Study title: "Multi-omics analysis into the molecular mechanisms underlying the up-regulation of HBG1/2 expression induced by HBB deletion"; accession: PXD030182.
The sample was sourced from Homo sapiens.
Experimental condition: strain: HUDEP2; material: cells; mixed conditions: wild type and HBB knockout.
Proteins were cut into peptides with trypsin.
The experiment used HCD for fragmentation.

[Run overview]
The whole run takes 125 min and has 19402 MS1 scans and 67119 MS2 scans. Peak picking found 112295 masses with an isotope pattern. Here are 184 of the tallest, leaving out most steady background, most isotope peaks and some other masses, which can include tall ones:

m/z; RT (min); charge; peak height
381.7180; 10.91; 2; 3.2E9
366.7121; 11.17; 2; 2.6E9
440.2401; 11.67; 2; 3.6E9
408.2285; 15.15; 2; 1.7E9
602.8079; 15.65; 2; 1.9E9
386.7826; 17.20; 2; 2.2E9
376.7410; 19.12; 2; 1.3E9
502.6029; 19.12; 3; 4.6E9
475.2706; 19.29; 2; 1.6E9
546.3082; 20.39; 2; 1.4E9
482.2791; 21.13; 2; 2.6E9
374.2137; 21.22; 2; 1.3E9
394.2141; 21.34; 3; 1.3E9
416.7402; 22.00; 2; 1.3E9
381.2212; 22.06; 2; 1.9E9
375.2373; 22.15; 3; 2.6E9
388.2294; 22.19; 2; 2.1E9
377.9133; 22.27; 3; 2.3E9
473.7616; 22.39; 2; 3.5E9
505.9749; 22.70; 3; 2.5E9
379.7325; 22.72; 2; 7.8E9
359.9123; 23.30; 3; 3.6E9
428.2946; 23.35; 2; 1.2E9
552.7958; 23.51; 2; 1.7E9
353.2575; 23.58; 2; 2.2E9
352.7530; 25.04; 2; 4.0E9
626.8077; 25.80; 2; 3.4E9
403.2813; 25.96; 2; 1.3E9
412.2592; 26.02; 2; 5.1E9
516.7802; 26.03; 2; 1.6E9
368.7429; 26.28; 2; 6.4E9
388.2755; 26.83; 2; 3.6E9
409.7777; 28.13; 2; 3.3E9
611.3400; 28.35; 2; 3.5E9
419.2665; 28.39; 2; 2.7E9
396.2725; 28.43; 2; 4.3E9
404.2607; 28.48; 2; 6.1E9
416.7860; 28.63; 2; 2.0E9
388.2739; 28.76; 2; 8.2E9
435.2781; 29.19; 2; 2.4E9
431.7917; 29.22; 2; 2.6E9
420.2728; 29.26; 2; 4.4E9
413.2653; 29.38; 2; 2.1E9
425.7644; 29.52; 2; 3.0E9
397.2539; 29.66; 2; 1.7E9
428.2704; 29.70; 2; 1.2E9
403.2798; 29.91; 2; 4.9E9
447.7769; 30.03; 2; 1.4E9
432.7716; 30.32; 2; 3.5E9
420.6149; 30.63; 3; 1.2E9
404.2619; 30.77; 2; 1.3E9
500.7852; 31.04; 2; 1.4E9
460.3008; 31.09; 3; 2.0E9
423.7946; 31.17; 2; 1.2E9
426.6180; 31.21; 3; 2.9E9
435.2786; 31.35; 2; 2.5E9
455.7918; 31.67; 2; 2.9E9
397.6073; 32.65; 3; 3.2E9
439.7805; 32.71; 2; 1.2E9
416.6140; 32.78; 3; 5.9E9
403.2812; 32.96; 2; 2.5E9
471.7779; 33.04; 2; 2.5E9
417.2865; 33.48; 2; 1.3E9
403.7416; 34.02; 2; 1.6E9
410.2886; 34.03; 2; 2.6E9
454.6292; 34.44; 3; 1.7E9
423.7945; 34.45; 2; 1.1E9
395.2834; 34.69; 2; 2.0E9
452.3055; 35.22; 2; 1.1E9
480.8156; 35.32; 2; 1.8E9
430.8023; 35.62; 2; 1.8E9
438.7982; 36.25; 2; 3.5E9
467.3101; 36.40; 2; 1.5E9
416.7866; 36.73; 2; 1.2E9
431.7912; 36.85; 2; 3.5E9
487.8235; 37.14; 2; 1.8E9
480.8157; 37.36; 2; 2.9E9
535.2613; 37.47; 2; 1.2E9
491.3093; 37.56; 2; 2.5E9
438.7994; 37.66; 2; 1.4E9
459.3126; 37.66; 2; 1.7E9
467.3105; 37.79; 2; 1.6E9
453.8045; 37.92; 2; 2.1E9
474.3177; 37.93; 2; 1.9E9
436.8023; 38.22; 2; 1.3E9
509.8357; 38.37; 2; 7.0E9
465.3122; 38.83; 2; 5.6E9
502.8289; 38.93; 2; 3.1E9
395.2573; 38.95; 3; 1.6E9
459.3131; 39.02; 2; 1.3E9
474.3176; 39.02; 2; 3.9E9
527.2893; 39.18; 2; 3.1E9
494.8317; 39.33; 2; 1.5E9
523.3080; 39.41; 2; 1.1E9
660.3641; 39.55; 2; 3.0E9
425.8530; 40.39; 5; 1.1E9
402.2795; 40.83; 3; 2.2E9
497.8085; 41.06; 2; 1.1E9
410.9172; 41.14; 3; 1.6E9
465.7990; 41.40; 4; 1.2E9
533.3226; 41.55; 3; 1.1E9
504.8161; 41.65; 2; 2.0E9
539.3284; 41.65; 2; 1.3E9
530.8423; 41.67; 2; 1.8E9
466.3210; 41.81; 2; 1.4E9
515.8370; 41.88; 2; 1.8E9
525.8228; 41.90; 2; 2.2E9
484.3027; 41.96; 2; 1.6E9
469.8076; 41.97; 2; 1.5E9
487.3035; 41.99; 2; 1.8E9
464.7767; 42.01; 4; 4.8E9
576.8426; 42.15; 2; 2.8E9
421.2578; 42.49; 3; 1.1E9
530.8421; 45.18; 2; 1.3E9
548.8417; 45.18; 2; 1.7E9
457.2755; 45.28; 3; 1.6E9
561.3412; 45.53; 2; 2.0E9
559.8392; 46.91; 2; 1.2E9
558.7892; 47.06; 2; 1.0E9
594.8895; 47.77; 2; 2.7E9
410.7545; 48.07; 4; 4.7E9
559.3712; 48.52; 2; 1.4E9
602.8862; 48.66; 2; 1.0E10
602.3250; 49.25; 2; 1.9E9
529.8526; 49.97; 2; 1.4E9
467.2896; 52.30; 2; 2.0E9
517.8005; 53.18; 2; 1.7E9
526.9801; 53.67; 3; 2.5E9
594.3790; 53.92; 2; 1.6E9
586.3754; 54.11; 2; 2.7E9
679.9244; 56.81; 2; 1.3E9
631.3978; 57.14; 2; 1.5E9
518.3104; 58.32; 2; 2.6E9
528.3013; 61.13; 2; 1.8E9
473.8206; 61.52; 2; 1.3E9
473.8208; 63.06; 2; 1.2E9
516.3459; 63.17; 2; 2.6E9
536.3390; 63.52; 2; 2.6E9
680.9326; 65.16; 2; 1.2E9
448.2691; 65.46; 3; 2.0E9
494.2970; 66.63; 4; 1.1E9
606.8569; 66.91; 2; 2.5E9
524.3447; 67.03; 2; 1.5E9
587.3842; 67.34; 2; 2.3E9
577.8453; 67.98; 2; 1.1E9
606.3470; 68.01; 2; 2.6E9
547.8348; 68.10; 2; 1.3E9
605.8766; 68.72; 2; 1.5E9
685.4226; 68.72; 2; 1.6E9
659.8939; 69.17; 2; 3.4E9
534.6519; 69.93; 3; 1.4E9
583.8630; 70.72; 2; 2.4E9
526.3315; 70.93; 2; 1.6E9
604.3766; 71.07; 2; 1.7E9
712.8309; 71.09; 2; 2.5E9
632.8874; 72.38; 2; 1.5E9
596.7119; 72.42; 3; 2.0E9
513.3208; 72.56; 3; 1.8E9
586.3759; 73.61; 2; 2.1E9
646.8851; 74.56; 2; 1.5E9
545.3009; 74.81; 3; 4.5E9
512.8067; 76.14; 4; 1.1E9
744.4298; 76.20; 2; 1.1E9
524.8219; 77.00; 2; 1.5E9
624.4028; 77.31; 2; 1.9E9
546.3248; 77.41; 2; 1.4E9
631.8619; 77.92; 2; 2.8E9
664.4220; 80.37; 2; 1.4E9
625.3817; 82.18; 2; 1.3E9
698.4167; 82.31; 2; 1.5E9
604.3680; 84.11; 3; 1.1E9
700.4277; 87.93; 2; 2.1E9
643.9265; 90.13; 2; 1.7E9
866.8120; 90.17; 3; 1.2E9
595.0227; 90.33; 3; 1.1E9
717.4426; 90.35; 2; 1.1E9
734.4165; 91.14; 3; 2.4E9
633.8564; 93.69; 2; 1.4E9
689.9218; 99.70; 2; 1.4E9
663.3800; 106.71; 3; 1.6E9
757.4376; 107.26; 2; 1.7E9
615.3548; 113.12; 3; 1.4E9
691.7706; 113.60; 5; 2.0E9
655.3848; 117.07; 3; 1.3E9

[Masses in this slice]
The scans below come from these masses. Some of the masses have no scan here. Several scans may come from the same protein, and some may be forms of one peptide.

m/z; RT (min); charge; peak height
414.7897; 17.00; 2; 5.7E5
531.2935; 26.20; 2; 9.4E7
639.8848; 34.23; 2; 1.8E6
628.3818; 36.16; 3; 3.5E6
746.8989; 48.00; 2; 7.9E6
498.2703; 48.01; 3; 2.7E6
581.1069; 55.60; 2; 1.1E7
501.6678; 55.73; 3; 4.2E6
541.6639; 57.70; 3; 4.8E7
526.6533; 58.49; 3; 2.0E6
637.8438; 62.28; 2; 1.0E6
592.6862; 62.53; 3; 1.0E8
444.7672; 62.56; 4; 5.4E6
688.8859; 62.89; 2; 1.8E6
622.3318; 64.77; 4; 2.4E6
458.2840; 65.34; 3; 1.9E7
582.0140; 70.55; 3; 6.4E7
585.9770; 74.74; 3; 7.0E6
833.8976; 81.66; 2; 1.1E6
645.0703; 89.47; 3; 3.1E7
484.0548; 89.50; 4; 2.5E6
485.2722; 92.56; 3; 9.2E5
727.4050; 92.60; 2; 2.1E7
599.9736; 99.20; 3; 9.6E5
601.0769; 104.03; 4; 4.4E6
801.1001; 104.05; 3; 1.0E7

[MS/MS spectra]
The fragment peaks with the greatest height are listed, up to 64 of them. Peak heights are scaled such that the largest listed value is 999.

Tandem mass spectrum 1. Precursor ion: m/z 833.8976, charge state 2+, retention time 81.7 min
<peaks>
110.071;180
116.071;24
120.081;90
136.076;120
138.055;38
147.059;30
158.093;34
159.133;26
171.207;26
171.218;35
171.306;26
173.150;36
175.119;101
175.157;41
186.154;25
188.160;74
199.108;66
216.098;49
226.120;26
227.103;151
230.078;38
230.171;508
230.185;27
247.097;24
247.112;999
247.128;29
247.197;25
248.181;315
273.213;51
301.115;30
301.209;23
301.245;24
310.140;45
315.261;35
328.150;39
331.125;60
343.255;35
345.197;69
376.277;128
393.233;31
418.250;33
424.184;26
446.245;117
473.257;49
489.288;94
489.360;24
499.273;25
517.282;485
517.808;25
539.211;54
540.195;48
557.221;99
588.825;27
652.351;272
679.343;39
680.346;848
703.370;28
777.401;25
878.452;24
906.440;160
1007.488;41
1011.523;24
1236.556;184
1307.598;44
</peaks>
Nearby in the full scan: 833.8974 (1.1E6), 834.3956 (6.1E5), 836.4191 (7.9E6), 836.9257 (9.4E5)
Putative IDs:
  [TMT6plex]-DTAYPETNDAIPM (0.99)
From: Structural maintenance of chromosomes protein 3 (SMC3, Q9UQE7)
Annotated peaks: {"imm(Y)": 136.076, "internal PE-CO": 199.108, "internal TN": 216.098, "internal PE": 227.103, "internal ND": 230.078, "tag ion": 230.171, "y2": 247.112, "internal NDA": 301.115, "internal PET-H2O": 310.140, "internal PET": 328.150, "internal TND": 331.125, "b1": 345.197, "a2": 418.250, "b2": 446.245, "a3": 489.288, "b3-H2O": 499.273, "b3": 517.282, "internal PETND": 557.221, "a4": 652.351, "b4": 680.346, "b5": 777.401, "a6": 878.452, "b6": 906.440, "b7": 1007.488, "b9": 1236.556, "b10": 1307.598}

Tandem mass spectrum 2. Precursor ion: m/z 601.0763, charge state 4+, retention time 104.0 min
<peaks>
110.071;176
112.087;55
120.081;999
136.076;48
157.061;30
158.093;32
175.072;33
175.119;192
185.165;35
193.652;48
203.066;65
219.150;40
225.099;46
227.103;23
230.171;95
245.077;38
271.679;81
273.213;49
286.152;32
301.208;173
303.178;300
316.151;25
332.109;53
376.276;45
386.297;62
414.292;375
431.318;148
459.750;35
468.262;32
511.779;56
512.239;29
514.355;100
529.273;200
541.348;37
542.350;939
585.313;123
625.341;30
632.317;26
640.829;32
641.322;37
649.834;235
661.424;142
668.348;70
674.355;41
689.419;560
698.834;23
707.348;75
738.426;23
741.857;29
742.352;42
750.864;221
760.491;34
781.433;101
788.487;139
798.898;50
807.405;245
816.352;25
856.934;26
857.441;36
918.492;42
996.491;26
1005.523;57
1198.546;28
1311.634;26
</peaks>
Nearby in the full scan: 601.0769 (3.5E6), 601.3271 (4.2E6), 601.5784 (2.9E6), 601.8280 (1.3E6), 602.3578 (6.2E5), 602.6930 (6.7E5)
Putative IDs:
  [TMT6plex]-AIQFVLSDEFSHLRPEQR (0.99)
From: Structural maintenance of chromosomes protein 3 (SMC3, Q9UQE7)
Annotated peaks: {"imm(H)": 110.071, "imm(R-NH3)": 112.087, "imm(F)": 120.081, "y1-NH3": 158.093, "internal SD-CO": 175.072, "y1": 175.119, "internal SD": 203.066, "internal SH": 225.099, "internal PE": 227.103, "tag ion": 230.171, "internal DE": 245.077, "a1": 273.213, "y2-NH3": 286.152, "b1": 301.208, "y2": 303.178, "internal LSD": 316.151, "internal SDE": 332.109, "a2": 386.297, "b2": 414.292, "y7-NH3++": 459.750, "y7++": 468.262, "y8++": 511.779, "a3": 514.355, "y4": 529.273, "b3": 542.350, "y9++": 585.313, "y10-H2O++": 640.829, "y10-NH3++": 641.322, "y10++": 649.834, "a4": 661.424, "y5-NH3": 668.348, "b4": 689.419, "y11-NH3++": 698.834, "y11++": 707.348, "y12-H2O++": 741.857, "y12-NH3++": 742.352, "y12++": 750.864, "a5": 760.491, "y6-NH3": 781.433, "b5": 788.487, "y13-NH3++": 798.898, "y13++": 807.405, "y14++": 856.934, "y14++ isotope": 857.441, "y7-NH3": 918.492, "y8-NH3": 1005.523}

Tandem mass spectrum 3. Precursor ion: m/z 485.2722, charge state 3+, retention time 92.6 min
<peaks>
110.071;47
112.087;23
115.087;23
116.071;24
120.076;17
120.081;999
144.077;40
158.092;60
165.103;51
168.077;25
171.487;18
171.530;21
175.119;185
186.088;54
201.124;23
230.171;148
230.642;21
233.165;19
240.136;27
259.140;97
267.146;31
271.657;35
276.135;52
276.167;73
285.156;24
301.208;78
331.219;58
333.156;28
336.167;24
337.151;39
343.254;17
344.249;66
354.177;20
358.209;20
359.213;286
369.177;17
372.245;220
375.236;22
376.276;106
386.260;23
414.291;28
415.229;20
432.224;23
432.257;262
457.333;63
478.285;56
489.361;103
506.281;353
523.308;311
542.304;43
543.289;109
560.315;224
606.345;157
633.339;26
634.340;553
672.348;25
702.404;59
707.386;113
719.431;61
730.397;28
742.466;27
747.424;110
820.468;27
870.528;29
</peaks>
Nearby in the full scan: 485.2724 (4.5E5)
Putative IDs:
  [TMT6plex]-EFQLFQGVTR (0.99)
From: tRNA (cytidine(32)/guanosine(34)-2'-O)-methyltransferase (FTSJ1, Q9UET6)
Annotated peaks: {"imm(R-NH3)": 112.087, "imm(F)": 120.081, "y1-NH3": 158.092, "y1": 175.119, "internal QG": 186.088, "internal VT": 201.124, "tag ion": 230.171, "y2-NH3": 259.140, "y5-H2O++": 271.657, "internal FQ": 276.135, "y2": 276.167, "internal QGV": 285.156, "a1": 331.219, "internal FQG": 333.156, "y3-NH3": 358.209, "b1": 359.213, "y3": 375.236, "y4-NH3": 415.229, "internal FQGV": 432.224, "y4": 432.257, "a2": 478.285, "b2": 506.281, "y5-H2O": 542.304, "y5-NH3": 543.289, "y5": 560.315, "a3": 606.345, "b3": 634.340, "y6": 707.386, "a4": 719.431, "b4-NH3": 730.397, "b4": 747.424, "y7": 820.468}

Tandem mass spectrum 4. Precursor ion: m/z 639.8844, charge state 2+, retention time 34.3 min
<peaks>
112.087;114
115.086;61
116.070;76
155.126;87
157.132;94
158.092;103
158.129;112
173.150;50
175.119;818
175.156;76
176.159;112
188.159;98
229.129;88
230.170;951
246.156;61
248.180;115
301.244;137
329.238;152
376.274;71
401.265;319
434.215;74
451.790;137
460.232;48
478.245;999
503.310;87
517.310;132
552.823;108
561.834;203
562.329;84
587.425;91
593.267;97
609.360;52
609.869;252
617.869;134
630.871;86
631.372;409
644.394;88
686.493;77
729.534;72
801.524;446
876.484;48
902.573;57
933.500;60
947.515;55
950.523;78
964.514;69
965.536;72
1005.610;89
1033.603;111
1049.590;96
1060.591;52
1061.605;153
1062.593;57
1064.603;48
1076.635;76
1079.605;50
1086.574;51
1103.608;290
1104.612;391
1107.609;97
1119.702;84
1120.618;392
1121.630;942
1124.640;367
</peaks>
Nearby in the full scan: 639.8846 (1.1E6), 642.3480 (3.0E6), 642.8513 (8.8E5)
Putative IDs:
  [TMT6plex]-VK[TMT6plex]DTMAR (0.99)
From: Structural maintenance of chromosomes protein 3 (SMC3, Q9UQE7)
Annotated peaks: {"imm(R-NH3)": 112.087, "y1-NH3": 158.092, "y1": 175.119, "y2-NH3": 229.129, "tag ion": 230.170, "y2": 246.156, "a1": 301.244, "b1": 329.238, "b4++": 451.790, "y4-H2O": 460.232, "y4": 478.245, "b5++": 517.310, "b6++": 552.823, "y5": 593.267, "parent-H2O++": 630.871, "parent-NH3++": 631.372, "b2": 686.493, "b3": 801.524, "b4": 902.573, "y6-NH3": 933.500, "y6": 950.523, "a5": 1005.610, "b5": 1033.603}

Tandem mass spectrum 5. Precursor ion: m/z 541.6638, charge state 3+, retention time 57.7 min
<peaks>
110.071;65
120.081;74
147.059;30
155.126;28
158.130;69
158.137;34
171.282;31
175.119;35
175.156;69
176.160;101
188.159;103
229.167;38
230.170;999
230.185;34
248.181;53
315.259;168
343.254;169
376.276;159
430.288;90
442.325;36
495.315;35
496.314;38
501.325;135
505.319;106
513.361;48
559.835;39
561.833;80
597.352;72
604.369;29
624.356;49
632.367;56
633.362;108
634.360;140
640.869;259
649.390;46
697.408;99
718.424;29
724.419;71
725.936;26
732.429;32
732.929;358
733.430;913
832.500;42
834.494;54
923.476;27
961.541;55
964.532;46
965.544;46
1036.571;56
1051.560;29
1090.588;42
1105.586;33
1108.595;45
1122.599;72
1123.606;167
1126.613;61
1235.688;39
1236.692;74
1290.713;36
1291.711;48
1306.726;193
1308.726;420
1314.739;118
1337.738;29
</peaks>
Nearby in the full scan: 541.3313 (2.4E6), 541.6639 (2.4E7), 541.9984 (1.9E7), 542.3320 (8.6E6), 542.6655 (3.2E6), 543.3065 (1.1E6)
Putative IDs:
  [TMT6plex]-ISAMK[TMT6plex]EEK[TMT6plex] (0.99)
From: Structural maintenance of chromosomes protein 3 (SMC3, Q9UQE7)
Annotated peaks: {"tag ion": 230.170, "a1": 315.259, "b1": 343.254, "y1": 376.276, "b2": 430.288, "b5++": 495.315, "y4++": 496.314, "b3": 501.325, "y2": 505.319, "b6++": 559.835, "y5++": 561.833, "y6++": 597.352, "a4": 604.369, "b7++": 624.356, "b4": 632.367, "y3": 634.360, "y7++": 640.869}

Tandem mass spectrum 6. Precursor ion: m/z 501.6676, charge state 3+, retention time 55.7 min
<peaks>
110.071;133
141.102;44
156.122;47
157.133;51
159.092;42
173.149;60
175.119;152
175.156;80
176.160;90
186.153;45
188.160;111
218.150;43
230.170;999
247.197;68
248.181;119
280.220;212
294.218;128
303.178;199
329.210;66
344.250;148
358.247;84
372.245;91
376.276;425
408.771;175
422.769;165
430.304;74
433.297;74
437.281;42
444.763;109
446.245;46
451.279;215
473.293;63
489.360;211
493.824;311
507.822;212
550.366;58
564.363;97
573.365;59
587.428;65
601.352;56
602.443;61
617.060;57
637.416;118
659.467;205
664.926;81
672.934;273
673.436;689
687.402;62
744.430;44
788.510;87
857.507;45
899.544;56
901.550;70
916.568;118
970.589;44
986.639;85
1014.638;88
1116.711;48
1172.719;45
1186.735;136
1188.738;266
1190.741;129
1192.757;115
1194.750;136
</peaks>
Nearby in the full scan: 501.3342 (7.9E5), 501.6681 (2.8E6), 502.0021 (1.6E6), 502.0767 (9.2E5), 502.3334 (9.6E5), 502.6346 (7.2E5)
Putative IDs:
  [TMT6plex]-K[TMT6plex]QEGLLK[TMT6plex] (0.99)
From: Programmed cell death 6-interacting protein (PDCD6IP, Q8WUM4)
Annotated peaks: {"tag ion": 230.170, "b1++": 294.218, "b2++": 358.247, "y1": 376.276, "b3++": 422.769, "b4++": 451.279, "y2": 489.360, "b5++": 507.822, "b6++": 564.363, "b1": 587.428, "y3": 602.443, "y4": 659.467, "y5": 788.510, "y6-NH3": 899.544, "b4": 901.550, "y6": 916.568, "a5": 986.639, "b5": 1014.638}

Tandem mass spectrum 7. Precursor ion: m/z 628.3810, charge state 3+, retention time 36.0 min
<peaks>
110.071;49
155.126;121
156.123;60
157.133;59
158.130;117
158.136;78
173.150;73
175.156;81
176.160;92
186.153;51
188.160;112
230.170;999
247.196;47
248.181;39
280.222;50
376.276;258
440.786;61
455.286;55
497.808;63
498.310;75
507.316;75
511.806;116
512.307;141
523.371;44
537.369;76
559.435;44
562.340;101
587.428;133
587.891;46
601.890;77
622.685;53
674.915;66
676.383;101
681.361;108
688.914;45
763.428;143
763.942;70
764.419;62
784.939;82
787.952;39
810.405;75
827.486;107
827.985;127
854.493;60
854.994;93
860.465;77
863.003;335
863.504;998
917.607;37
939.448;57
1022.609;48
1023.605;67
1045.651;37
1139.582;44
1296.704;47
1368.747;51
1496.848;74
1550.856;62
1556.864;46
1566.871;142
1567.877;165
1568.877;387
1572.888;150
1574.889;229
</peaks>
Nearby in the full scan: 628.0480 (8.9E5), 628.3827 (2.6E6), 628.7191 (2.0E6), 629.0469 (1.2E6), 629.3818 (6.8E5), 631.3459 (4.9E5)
Putative IDs:
  [+229.1629]-K[+229.1629]K[+229.1629]EEC[+71.0371]MK[+229.1629] (0.90)
From: Structural maintenance of chromosomes protein 3 (SMC3, Q9UQE7)
Annotated peaks: {"tag ion": 230.170, "y1": 376.276, "y2": 507.316, "b3++": 537.369, "a1": 559.435, "b1": 587.428, "b4++": 601.890, "y3": 681.361, "b5++": 688.914, "y4": 810.405, "y5": 939.448, "y6": 1296.704}

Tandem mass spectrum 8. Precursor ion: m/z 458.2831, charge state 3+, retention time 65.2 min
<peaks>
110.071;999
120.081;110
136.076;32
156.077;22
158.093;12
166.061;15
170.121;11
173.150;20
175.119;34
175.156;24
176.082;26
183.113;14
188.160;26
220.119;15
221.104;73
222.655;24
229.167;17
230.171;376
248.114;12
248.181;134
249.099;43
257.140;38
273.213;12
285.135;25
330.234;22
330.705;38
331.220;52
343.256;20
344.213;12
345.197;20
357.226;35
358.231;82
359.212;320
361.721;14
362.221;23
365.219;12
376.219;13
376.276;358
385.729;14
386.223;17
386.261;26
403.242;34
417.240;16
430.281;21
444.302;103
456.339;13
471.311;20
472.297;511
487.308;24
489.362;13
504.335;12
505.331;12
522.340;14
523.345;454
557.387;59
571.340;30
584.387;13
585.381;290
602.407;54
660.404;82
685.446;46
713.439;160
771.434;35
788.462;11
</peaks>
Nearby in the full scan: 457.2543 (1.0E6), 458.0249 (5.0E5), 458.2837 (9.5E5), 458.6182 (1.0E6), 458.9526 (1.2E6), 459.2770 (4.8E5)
Putative IDs:
  [TMT6plex]-EIIQHFK[TMT6plex] (0.99)
From: tRNA (cytidine(32)/guanosine(34)-2'-O)-methyltransferase (FTSJ1, Q9UET6)
Annotated peaks: {"imm(H)": 110.071, "imm(F)": 120.081, "tag ion": 230.171, "internal HF-CO": 257.140, "internal HF": 285.135, "y3++": 330.705, "a1": 331.220, "b1": 359.212, "y1": 376.276, "y4-NH3++": 386.223, "b5-NH3++": 417.240, "a2": 444.302, "b2": 472.297, "y2-H2O": 505.331, "y2": 523.345, "a3": 557.387, "b3": 585.381, "y3": 660.404, "a4": 685.446, "b4": 713.439, "y4-NH3": 771.434, "y4": 788.462}

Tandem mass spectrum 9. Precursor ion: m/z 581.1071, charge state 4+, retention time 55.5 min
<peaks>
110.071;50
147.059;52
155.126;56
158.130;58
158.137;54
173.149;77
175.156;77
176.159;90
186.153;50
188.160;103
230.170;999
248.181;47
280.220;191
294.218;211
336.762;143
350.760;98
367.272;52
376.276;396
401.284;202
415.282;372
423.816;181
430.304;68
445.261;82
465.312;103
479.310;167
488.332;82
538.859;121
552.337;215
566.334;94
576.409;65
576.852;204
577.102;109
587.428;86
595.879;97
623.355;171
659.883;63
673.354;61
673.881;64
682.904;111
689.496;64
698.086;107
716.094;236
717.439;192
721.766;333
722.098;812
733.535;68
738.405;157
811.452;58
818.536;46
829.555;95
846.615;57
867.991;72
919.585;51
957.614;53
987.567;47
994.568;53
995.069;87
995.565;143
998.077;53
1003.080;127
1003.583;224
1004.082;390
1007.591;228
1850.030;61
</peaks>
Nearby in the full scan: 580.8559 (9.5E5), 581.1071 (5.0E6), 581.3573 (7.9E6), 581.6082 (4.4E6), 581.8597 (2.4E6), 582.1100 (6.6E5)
Putative IDs:
  [+229.1629]-K[+229.1629]LEQC[+71.0371]NTELK[+229.1629]K[+229.1629] (0.90)
From: Structural maintenance of chromosomes protein 3 (SMC3, Q9UQE7)
Annotated peaks: {"tag ion": 230.170, "b1++": 294.218, "b2++": 350.760, "y2++": 367.272, "y1": 376.276, "b3++": 415.282, "y3++": 423.816, "b4++": 479.310, "y4++": 488.332, "y5++": 538.859, "b5++": 566.334, "parent-NH3++++": 576.852, "parent-NH3++++ isotope": 577.102, "b1": 587.428, "y6++": 595.879, "b6++": 623.355, "b7++": 673.881, "y7++": 682.904, "y2": 733.535, "b8++": 738.405, "y9++": 811.452, "b3": 829.555, "y3": 846.615, "y10++": 867.991, "b4": 957.614}

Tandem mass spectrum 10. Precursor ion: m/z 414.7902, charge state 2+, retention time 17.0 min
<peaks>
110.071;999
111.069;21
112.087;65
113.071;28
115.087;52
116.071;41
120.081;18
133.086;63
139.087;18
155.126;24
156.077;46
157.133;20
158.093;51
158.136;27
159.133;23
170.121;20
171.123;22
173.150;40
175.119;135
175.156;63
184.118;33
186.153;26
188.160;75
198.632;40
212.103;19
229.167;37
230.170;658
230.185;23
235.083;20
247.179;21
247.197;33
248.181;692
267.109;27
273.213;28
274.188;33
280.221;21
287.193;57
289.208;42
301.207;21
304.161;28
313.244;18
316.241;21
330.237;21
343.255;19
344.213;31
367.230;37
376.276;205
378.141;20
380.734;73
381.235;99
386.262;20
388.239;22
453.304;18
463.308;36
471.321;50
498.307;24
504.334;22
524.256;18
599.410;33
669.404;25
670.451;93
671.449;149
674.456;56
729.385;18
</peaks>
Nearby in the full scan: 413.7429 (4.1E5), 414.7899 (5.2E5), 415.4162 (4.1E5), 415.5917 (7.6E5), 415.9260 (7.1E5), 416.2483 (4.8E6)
Putative IDs: not identified

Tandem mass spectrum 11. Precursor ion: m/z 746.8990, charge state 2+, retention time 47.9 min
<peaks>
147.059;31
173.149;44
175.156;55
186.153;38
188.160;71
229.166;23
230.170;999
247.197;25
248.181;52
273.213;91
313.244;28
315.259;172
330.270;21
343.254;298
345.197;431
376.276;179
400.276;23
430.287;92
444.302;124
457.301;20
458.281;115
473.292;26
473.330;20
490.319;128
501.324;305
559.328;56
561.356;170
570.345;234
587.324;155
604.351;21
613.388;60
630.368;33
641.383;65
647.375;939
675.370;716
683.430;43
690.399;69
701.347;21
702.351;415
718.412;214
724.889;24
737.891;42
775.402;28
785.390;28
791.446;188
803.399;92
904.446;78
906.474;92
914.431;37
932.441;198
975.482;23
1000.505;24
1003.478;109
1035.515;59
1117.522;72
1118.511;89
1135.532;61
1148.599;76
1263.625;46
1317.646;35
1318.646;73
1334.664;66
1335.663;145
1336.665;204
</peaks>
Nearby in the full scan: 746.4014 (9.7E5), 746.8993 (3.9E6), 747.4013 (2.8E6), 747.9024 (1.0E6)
Putative IDs:
  [TMT6plex]-DLEDTEANK[TMT6plex] (0.99)
From: Structural maintenance of chromosomes protein 3 (SMC3, Q9UQE7)
Annotated peaks: {"tag ion": 230.170, "b1": 345.197, "y1": 376.276, "a2": 430.287, "b2": 458.281, "y2-NH3": 473.292, "y2": 490.319, "a3": 559.328, "y3": 561.356, "b3": 587.324, "y4": 690.399, "b4": 702.351, "parent-H2O++": 737.891, "a5": 775.402, "b5-H2O": 785.390, "y5": 791.446, "b5": 803.399, "a6": 904.446, "y6": 906.474, "b6-H2O": 914.431, "b6": 932.441, "a7": 975.482, "b7": 1003.478, "y7": 1035.515, "b8": 1117.522, "y8": 1148.599}

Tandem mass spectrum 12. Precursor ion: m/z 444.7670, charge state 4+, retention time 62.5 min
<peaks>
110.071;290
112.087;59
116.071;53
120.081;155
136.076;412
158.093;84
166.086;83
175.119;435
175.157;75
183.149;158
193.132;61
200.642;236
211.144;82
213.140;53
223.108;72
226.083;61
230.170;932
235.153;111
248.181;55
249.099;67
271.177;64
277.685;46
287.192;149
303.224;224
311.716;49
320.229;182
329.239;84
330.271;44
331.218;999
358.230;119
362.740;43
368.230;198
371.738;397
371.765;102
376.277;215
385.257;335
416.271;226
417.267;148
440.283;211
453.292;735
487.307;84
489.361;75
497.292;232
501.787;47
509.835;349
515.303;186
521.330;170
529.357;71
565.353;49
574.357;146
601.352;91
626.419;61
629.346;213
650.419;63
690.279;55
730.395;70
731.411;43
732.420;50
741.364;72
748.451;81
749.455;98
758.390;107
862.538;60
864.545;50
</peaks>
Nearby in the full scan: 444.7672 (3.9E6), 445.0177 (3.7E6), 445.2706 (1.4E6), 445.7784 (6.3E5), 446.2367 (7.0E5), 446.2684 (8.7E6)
Putative IDs:
  [TMT6plex]-TPSNELYK[TMT6plex]PLR (0.99)
From: Programmed cell death 6-interacting protein (PDCD6IP, Q8WUM4)
Annotated peaks: {"imm(R-NH3)": 112.087, "imm(Y)": 136.076, "y1-NH3": 158.093, "y1": 175.119, "internal PL-CO": 183.149, "y3++": 193.132, "internal PL": 211.144, "tag ion": 230.170, "y2-NH3": 271.177, "a1": 303.224, "b1": 331.218, "y3-NH3": 368.230, "y4++": 371.765, "y3": 385.257, "y5++": 453.292, "a3": 487.307, "b3-H2O": 497.292, "y6++": 509.835, "b3": 515.303, "internal YK[TMT6plex]": 521.330, "y7-H2O++": 565.353, "y7++": 574.357, "a4": 601.352, "b4": 629.346, "a5": 730.395, "b5-NH3": 741.364, "b5": 758.390}

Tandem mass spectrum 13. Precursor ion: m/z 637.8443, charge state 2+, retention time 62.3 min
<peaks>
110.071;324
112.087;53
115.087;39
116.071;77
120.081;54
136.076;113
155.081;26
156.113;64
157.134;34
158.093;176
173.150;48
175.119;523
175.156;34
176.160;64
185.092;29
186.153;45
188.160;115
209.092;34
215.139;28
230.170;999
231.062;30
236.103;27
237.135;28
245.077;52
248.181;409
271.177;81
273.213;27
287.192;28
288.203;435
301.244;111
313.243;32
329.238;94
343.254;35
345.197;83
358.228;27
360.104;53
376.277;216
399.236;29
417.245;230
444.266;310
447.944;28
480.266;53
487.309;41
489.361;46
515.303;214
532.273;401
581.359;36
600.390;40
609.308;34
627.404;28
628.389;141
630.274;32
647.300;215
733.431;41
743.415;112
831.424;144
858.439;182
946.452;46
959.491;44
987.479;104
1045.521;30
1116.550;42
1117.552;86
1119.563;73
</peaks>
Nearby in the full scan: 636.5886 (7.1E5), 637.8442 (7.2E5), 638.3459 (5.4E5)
Putative IDs:
  [TMT6plex]-VDALN[Deamidated]DEIR (0.99)
From: Structural maintenance of chromosomes protein 3 (SMC3, Q9UQE7)
Annotated peaks: {"imm(R-NH3)": 112.087, "y1-NH3": 158.093, "y1": 175.119, "tag ion": 230.170, "internal N[Deamidated]D": 231.062, "internal DE": 245.077, "y2-NH3": 271.177, "y2": 288.203, "a1": 301.244, "b1": 329.238, "internal N[Deamidated]DE": 360.104, "y3-H2O": 399.236, "y3": 417.245, "b2": 444.266, "a3": 487.309, "b3": 515.303, "y4": 532.273, "a4": 600.390, "b4": 628.389, "y5-NH3": 630.274, "y5": 647.300, "b5": 743.415, "y7": 831.424, "b6": 858.439, "y8": 946.452, "a7": 959.491, "b7": 987.479}

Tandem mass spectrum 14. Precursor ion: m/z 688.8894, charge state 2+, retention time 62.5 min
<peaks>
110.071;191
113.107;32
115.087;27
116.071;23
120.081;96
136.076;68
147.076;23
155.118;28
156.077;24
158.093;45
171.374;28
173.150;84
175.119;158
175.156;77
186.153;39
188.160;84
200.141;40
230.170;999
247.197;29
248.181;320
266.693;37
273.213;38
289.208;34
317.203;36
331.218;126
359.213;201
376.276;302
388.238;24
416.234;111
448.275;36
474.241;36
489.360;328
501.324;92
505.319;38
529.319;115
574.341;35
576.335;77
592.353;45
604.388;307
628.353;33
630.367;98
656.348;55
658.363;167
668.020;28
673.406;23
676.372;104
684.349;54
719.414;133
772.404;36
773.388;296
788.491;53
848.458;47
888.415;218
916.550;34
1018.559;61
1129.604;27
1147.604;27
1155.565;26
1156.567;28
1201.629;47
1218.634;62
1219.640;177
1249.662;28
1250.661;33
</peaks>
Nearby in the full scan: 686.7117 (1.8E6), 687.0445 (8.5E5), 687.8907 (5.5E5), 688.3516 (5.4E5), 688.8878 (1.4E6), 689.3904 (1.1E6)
Putative IDs:
  [TMT6plex]-EGLEN[Deamidated]DLK[TMT6plex] (0.99)
From: Programmed cell death 6-interacting protein (PDCD6IP, Q8WUM4)
Annotated peaks: {"tag ion": 230.170, "a1": 331.218, "b1": 359.213, "y1": 376.276, "a2": 388.238, "b2": 416.234, "y2": 489.360, "a3": 501.324, "b3": 529.319, "y3": 604.388, "a4": 630.367, "b4": 658.363, "y4": 719.414, "b5": 773.388, "y5": 848.458, "b6": 888.415, "y7": 1018.559}

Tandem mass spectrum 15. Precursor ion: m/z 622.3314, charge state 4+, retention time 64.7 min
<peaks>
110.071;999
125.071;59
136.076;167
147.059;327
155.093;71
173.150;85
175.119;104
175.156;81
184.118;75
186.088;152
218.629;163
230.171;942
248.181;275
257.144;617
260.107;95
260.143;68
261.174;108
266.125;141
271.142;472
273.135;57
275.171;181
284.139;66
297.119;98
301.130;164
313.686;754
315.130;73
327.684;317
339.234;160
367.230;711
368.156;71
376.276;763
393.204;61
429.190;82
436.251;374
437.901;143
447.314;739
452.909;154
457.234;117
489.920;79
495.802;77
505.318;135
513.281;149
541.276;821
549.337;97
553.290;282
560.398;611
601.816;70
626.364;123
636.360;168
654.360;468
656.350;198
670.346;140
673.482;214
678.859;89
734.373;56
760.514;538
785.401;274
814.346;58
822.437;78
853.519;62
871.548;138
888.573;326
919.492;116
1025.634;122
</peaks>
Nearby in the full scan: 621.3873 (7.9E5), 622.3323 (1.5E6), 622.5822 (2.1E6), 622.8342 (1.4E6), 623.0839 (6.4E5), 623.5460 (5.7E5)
Putative IDs:
  [+229.1629]-HC[+71.0371]IMQANAEYHQSILAK[+229.1629] (0.90)
From: Programmed cell death 6-interacting protein (PDCD6IP, Q8WUM4)
Annotated peaks: {"imm(H)": 110.071, "imm(Y)": 136.076, "b1++": 184.118, "internal AN": 186.088, "tag ion": 230.171, "internal MQ": 260.107, "internal HQ": 266.125, "b2++": 271.142, "internal YH-CO": 273.135, "internal NAE-H2O": 297.119, "internal YH": 301.130, "internal NAE": 315.130, "b3++": 327.684, "a1": 339.234, "b1": 367.230, "y1": 376.276, "b4++": 393.204, "internal YHQ": 429.190, "y2": 447.314, "b5++": 457.234, "a2": 513.281, "b2": 541.276, "y3": 560.398, "a3": 626.364, "b3": 654.360, "y4": 673.482, "y5": 760.514, "b4": 785.401, "y6-NH3": 871.548, "y6": 888.573, "y7": 1025.634}

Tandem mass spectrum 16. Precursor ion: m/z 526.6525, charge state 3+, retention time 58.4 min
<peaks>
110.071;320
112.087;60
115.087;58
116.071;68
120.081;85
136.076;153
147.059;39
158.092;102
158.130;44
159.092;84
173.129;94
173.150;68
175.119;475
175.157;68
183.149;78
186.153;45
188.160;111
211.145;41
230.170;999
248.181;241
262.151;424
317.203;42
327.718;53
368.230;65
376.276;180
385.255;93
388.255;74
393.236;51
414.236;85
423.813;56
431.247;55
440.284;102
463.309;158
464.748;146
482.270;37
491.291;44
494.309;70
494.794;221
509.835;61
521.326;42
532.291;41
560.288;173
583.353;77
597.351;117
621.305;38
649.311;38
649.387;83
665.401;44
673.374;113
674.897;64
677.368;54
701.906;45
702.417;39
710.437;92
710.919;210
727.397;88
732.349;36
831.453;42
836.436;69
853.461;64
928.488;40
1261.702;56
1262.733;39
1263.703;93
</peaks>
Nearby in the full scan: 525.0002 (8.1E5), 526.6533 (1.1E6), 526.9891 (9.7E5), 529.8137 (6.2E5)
Against scan 12, this peptide measures about 198.10 Da lighter. The peaks in common include that scan's y1, y3 and y6++. Shifted by that mass: scan 12's b3 to 317.203 (b1 here), b4 to 431.247 (b2 here), b5 to 560.288 (b3 here).
Putative IDs:
  [TMT6plex]-SNELYK[TMT6plex]PLR (0.99)
From: Programmed cell death 6-interacting protein (PDCD6IP, Q8WUM4)
Annotated peaks: {"imm(R-NH3)": 112.087, "imm(Y)": 136.076, "y1-NH3": 158.092, "y1": 175.119, "tag ion": 230.170, "b1": 317.203, "y3-NH3": 368.230, "y3": 385.255, "b2": 431.247, "y6++": 509.835, "a3": 532.291, "b3": 560.288, "b6++": 597.351, "b4": 673.374, "b8++": 702.417, "b5": 836.436}

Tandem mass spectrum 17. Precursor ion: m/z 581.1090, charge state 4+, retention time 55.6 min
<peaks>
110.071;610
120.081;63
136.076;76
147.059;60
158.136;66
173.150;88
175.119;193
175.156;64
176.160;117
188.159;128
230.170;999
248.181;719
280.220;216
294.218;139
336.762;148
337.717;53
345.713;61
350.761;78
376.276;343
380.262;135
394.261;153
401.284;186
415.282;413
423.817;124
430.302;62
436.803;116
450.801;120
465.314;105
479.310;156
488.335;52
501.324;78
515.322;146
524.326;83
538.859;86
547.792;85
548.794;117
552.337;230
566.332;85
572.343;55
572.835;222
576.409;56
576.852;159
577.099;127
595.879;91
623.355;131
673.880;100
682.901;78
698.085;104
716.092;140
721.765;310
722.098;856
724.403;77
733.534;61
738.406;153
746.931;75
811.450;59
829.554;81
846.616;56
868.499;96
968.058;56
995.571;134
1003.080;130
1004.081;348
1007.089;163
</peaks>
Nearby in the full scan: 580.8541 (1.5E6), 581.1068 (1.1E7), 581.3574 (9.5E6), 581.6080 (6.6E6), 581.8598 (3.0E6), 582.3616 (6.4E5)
The same precursor as scan 9 and at about the same time. Shared peaks include scan 9's y2, y3, y3++, y4++, y5++, y6++, y7++ and y9++.
Putative IDs:
  [+229.1629]-K[+229.1629]LEQC[+71.0371]NTELK[+229.1629]K[+229.1629] (0.90)
From: Structural maintenance of chromosomes protein 3 (SMC3, Q9UQE7)
Annotated peaks: {"tag ion": 230.170, "b1++": 294.218, "b2++": 350.761, "y1": 376.276, "b3++": 415.282, "y3++": 423.817, "b4++": 479.310, "y4++": 488.335, "y5++": 538.859, "b5++": 566.332, "parent-NH3++++": 576.852, "parent-NH3++++ isotope": 577.099, "y6++": 595.879, "b6++": 623.355, "b7++": 673.880, "y7++": 682.901, "y2": 733.534, "b8++": 738.406, "y8++": 746.931, "y9++": 811.450, "b3": 829.554, "y3": 846.616}

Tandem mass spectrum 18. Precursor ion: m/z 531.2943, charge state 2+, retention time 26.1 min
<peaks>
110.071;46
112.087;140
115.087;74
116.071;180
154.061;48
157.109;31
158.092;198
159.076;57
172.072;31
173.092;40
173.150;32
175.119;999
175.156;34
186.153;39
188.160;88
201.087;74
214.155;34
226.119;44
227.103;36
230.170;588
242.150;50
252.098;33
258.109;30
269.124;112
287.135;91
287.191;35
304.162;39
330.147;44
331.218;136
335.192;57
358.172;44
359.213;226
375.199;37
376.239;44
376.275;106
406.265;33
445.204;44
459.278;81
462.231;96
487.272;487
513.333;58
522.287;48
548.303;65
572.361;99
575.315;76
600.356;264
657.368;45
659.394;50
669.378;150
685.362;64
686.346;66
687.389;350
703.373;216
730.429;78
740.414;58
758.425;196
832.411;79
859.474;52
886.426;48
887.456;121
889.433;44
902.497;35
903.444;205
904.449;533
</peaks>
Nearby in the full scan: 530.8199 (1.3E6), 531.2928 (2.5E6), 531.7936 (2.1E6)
Putative IDs:
  [TMT6plex]-EQLSAER (0.99)
From: Structural maintenance of chromosomes protein 3 (SMC3, Q9UQE7) (or a close relative)
Annotated peaks: {"imm(R-NH3)": 112.087, "y1-H2O": 157.109, "y1-NH3": 158.092, "internal SA": 159.076, "internal AE-CO": 173.092, "y1": 175.119, "internal AE": 201.087, "internal QL-CO": 214.155, "tag ion": 230.170, "internal QL": 242.150, "y2-NH3": 287.135, "y2": 304.162, "a1": 331.218, "y3-NH3": 358.172, "b1": 359.213, "y3": 375.199, "y4-NH3": 445.204, "a2": 459.278, "y4": 462.231, "b2": 487.272, "parent-H2O++": 522.287, "a3": 572.361, "y5": 575.315, "b3": 600.356, "a4": 659.394, "b4-H2O": 669.378, "y6-H2O": 685.362, "y6-NH3": 686.346, "b4": 687.389, "y6": 703.373, "a5": 730.429, "b5-H2O": 740.414, "b5": 758.425}

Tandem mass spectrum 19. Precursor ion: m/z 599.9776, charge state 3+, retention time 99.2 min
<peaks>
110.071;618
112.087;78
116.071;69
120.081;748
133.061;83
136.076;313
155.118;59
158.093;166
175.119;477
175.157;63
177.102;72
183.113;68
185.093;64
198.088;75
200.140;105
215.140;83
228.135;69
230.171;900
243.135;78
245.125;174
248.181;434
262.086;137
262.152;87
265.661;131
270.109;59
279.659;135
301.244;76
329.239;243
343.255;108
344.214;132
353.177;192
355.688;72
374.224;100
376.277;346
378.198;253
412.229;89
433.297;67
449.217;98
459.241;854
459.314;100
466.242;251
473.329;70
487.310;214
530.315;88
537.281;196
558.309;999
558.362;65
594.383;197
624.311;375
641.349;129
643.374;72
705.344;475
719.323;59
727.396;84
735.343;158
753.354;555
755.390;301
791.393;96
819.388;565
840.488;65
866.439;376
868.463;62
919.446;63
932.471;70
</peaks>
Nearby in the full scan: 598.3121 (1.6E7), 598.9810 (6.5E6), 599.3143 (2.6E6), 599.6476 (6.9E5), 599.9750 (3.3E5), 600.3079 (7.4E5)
Putative IDs:
  [TMT6plex]-NDVM[Oxidation]NLLESAGFSR (0.90)
From: Structural maintenance of chromosomes protein 3 (SMC3, Q9UQE7)
Annotated peaks: {"imm(R-NH3)": 112.087, "imm(F)": 120.081, "y1-NH3": 158.093, "y1": 175.119, "internal NL-CO": 200.140, "internal LE-CO": 215.140, "internal NL": 228.135, "tag ion": 230.171, "internal LE": 243.135, "y2-NH3": 245.125, "internal M[Oxidation]N": 262.086, "y2": 262.152, "b1": 344.214, "y4-NH3": 449.217, "b2": 459.241, "y4": 466.242, "a3": 530.315, "y5": 537.281, "b3": 558.309, "y6": 624.311, "b4-CH4SO": 641.349, "b4": 705.344, "y7-H2O": 735.343, "y7": 753.354, "b5-CH4SO": 755.390, "a5": 791.393, "b5": 819.388, "y8": 866.439, "b6": 932.471}

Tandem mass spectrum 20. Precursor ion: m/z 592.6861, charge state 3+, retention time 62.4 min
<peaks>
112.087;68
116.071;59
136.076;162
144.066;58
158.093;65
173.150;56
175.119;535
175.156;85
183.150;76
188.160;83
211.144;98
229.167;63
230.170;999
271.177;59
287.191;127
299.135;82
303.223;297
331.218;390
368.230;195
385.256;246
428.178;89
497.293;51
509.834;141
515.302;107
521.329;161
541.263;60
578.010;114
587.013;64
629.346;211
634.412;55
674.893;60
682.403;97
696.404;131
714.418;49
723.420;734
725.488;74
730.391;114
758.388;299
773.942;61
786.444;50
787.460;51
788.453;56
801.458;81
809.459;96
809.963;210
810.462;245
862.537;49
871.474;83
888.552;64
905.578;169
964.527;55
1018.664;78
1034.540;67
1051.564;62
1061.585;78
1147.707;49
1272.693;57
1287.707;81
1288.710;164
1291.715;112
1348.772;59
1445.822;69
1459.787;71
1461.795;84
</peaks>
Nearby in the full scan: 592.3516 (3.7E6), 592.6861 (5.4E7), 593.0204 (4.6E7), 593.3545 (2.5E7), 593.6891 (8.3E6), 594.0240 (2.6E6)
Same neutral mass as scan 12, at another charge and at about the same time. Recurring here: scan 12's b1, b3, b4, b5, y1, y3 and y6++.
Putative IDs:
  [TMT6plex]-TPSNELYK[TMT6plex]PLR (0.99)
From: Programmed cell death 6-interacting protein (PDCD6IP, Q8WUM4)
Annotated peaks: {"imm(R-NH3)": 112.087, "imm(Y)": 136.076, "y1-NH3": 158.093, "y1": 175.119, "internal PL-CO": 183.150, "internal PL": 211.144, "tag ion": 230.170, "y2-NH3": 271.177, "internal PSN": 299.135, "a1": 303.223, "b1": 331.218, "y3-NH3": 368.230, "y3": 385.256, "internal PSNE": 428.178, "b3-H2O": 497.293, "y6++": 509.834, "b3": 515.302, "internal YK[TMT6plex]": 521.329, "internal PSNEL": 541.263, "parent-NH3+++": 587.013, "b4": 629.346, "internal LYK[TMT6plex]": 634.412, "y9++": 674.893, "b8++": 696.404, "y10-H2O++": 714.418, "y10++": 723.420, "y4-NH3": 725.488, "a5": 730.391, "b5": 758.388, "b6": 871.474, "y5-NH3": 888.552, "y5": 905.578, "y6": 1018.664, "b7": 1034.540, "y7": 1147.707, "y9": 1348.772, "y10": 1445.822}

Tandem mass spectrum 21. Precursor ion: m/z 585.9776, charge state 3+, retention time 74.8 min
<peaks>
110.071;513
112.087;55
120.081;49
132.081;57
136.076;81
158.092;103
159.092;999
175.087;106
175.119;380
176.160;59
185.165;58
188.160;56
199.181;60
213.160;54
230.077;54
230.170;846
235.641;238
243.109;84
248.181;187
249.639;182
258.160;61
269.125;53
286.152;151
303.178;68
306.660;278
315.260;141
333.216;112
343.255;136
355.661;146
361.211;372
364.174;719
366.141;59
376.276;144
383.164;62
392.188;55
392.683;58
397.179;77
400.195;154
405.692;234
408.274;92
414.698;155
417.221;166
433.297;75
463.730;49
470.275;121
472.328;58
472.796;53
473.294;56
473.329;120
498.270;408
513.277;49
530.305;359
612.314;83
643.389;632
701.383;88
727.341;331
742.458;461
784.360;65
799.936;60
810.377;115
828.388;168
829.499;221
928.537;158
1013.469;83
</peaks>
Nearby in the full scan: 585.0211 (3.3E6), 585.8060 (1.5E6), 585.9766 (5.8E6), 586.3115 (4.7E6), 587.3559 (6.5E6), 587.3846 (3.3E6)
Putative IDs:
  [TMT6plex]-MHNDTWVLLNQR (0.99)
From: DNA dC->dU-editing enzyme APOBEC-3G (APOBEC3G, Q9HC16)
Annotated peaks: {"imm(H)": 110.071, "imm(R-NH3)": 112.087, "y1-NH3": 158.092, "imm(W)": 159.092, "y1": 175.119, "internal VL-CO": 185.165, "internal VL": 213.160, "internal ND": 230.077, "tag ion": 230.170, "internal NQ": 243.109, "b2++": 249.639, "y2-NH3": 286.152, "y2": 303.178, "b3++": 306.660, "a1": 333.216, "b4-NH3++": 355.661, "b1": 361.211, "b4++": 364.174, "y3-NH3": 400.195, "b5-H2O++": 405.692, "b5++": 414.698, "y3": 417.221, "a2": 470.275, "b2": 498.270, "y4-NH3": 513.277, "y4": 530.305, "b3": 612.314, "y5": 643.389, "b4": 727.341, "y6": 742.458, "b5-H2O": 810.377, "b5": 828.388, "y7": 928.537}

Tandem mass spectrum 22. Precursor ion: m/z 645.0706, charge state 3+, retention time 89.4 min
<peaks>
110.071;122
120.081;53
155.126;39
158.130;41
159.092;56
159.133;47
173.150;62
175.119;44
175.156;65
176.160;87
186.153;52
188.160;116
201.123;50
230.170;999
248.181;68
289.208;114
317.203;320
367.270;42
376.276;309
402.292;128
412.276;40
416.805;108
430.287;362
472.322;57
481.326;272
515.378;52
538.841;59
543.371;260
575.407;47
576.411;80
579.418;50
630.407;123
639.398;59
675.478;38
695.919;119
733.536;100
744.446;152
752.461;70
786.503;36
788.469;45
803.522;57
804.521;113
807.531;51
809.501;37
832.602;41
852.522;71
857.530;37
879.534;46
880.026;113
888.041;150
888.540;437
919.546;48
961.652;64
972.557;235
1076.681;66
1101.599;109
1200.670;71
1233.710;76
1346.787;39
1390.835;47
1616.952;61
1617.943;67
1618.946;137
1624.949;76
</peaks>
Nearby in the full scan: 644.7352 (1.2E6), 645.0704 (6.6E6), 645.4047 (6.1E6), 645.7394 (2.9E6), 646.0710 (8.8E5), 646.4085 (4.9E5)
Putative IDs:
  [TMT6plex]-SLLSNLDEVK[TMT6plex]K[TMT6plex] (0.99)
From: Programmed cell death 6-interacting protein (PDCD6IP, Q8WUM4)
Annotated peaks: {"internal LS": 201.123, "tag ion": 230.170, "a1": 289.208, "b1": 317.203, "y2++": 367.270, "y1": 376.276, "a2": 402.292, "b2-H2O": 412.276, "y3++": 416.805, "b2": 430.287, "y4-H2O++": 472.322, "y4++": 481.326, "a3": 515.378, "y5++": 538.841, "b3": 543.371, "b4": 630.407, "parent-NH3+++": 639.398, "y8++": 695.919, "y2": 733.536, "b5": 744.446, "y9++": 752.461, "y3": 832.602, "b6": 857.530, "y4": 961.652, "b7": 972.557, "y5": 1076.681, "b8": 1101.599, "b9": 1200.670, "y8": 1390.835}

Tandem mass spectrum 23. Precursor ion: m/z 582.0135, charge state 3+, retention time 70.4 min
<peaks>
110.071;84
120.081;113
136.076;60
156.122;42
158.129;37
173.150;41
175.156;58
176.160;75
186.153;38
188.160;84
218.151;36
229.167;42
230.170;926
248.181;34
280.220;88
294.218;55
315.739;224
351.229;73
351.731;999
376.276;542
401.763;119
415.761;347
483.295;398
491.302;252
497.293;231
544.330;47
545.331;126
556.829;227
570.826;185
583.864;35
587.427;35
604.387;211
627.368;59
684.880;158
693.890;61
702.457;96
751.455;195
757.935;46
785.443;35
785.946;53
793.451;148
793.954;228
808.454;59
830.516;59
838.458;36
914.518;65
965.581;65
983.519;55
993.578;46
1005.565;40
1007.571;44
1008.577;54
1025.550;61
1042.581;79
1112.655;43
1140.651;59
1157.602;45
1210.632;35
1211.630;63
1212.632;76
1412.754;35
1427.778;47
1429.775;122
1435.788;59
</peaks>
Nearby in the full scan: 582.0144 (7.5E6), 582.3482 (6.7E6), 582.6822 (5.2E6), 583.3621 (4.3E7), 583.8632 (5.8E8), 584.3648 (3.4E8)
Putative IDs:
  [TMT6plex]-K[TMT6plex]DQYFLDK[TMT6plex] (0.99)
From: Structural maintenance of chromosomes protein 3 (SMC3, Q9UQE7)
Annotated peaks: {"imm(F)": 120.081, "imm(Y)": 136.076, "tag ion": 230.170, "b1++": 294.218, "b2++": 351.731, "y1": 376.276, "b3++": 415.761, "y2": 491.302, "b4++": 497.293, "b5++": 570.826, "b1": 587.427, "y3": 604.387, "b6++": 627.368, "b7++": 684.880, "b2": 702.457, "y4": 751.455, "b3": 830.516, "y5": 914.518, "a4": 965.581, "b4": 993.578, "y6-NH3": 1025.550, "y6": 1042.581, "a5": 1112.655, "b5": 1140.651, "y7": 1157.602}

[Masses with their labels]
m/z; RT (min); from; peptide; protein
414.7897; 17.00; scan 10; unlabelled; -
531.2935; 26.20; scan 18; [TMT6plex]-EQLSAER; SMC3 (or a close relative)
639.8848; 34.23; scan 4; [TMT6plex]-VK[TMT6plex]DTMAR; SMC3
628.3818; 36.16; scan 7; [+229.1629]-K[+229.1629]K[+229.1629]EEC[+71.0371]MK[+229.1629]; SMC3
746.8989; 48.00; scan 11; [TMT6plex]-DLEDTEANK[TMT6plex]; SMC3
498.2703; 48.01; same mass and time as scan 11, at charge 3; [TMT6plex]-DLEDTEANK[TMT6plex]; SMC3
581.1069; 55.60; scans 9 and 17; [+229.1629]-K[+229.1629]LEQC[+71.0371]NTELK[+229.1629]K[+229.1629]; SMC3
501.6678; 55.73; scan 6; [TMT6plex]-K[TMT6plex]QEGLLK[TMT6plex]; PDCD6IP
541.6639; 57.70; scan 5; [TMT6plex]-ISAMK[TMT6plex]EEK[TMT6plex]; SMC3
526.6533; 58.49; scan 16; [TMT6plex]-SNELYK[TMT6plex]PLR; PDCD6IP
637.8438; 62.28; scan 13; [TMT6plex]-VDALN[Deamidated]DEIR; SMC3
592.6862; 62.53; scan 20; [TMT6plex]-TPSNELYK[TMT6plex]PLR; PDCD6IP
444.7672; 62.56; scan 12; [TMT6plex]-TPSNELYK[TMT6plex]PLR; PDCD6IP
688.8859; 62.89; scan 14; [TMT6plex]-EGLEN[Deamidated]DLK[TMT6plex]; PDCD6IP
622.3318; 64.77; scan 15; [+229.1629]-HC[+71.0371]IMQANAEYHQSILAK[+229.1629]; PDCD6IP
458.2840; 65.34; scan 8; [TMT6plex]-EIIQHFK[TMT6plex]; FTSJ1
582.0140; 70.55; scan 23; [TMT6plex]-K[TMT6plex]DQYFLDK[TMT6plex]; SMC3
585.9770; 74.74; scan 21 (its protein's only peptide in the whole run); [TMT6plex]-MHNDTWVLLNQR; APOBEC3G (rests on one peptide)
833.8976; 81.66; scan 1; [TMT6plex]-DTAYPETNDAIPM; SMC3
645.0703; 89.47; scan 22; [TMT6plex]-SLLSNLDEVK[TMT6plex]K[TMT6plex]; PDCD6IP
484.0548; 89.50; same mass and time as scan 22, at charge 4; [TMT6plex]-SLLSNLDEVK[TMT6plex]K[TMT6plex]; PDCD6IP
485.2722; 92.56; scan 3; [TMT6plex]-EFQLFQGVTR; FTSJ1
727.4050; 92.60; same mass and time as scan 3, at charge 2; [TMT6plex]-EFQLFQGVTR; FTSJ1
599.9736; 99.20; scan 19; [TMT6plex]-NDVM[Oxidation]NLLESAGFSR; SMC3
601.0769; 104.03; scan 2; [TMT6plex]-AIQFVLSDEFSHLRPEQR; SMC3
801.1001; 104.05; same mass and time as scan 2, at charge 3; [TMT6plex]-AIQFVLSDEFSHLRPEQR; SMC3

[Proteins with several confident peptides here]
- Scans 1, 2, 4, 5, 7, 9, 11, 13, 17, 18, 19 and 23: 11 peptides of Structural maintenance of chromosomes protein 3 (SMC3, Q9UQE7). These scans cover residues 44-61, 106-113, 119-132, 281-295, 419-427, 597-609, 797-805, 873-879, 935-941 and 968-978 of its 1217 residues. 1 of the peptides could also come from a close relative.
- Scans 3 and 8: 2 peptides of tRNA (cytidine(32)/guanosine(34)-2'-O)-methyltransferase (FTSJ1, Q9UET6). These scans cover residues 35-44 and 100-106 of its 329 residues.
- Scans 6, 12, 14, 15, 16, 20 and 22: 6 peptides of Programmed cell death 6-interacting protein (PDCD6IP, Q8WUM4). These scans cover residues 249-265, 479-489, 554-564, 567-574 and 621-627 of its 868 residues.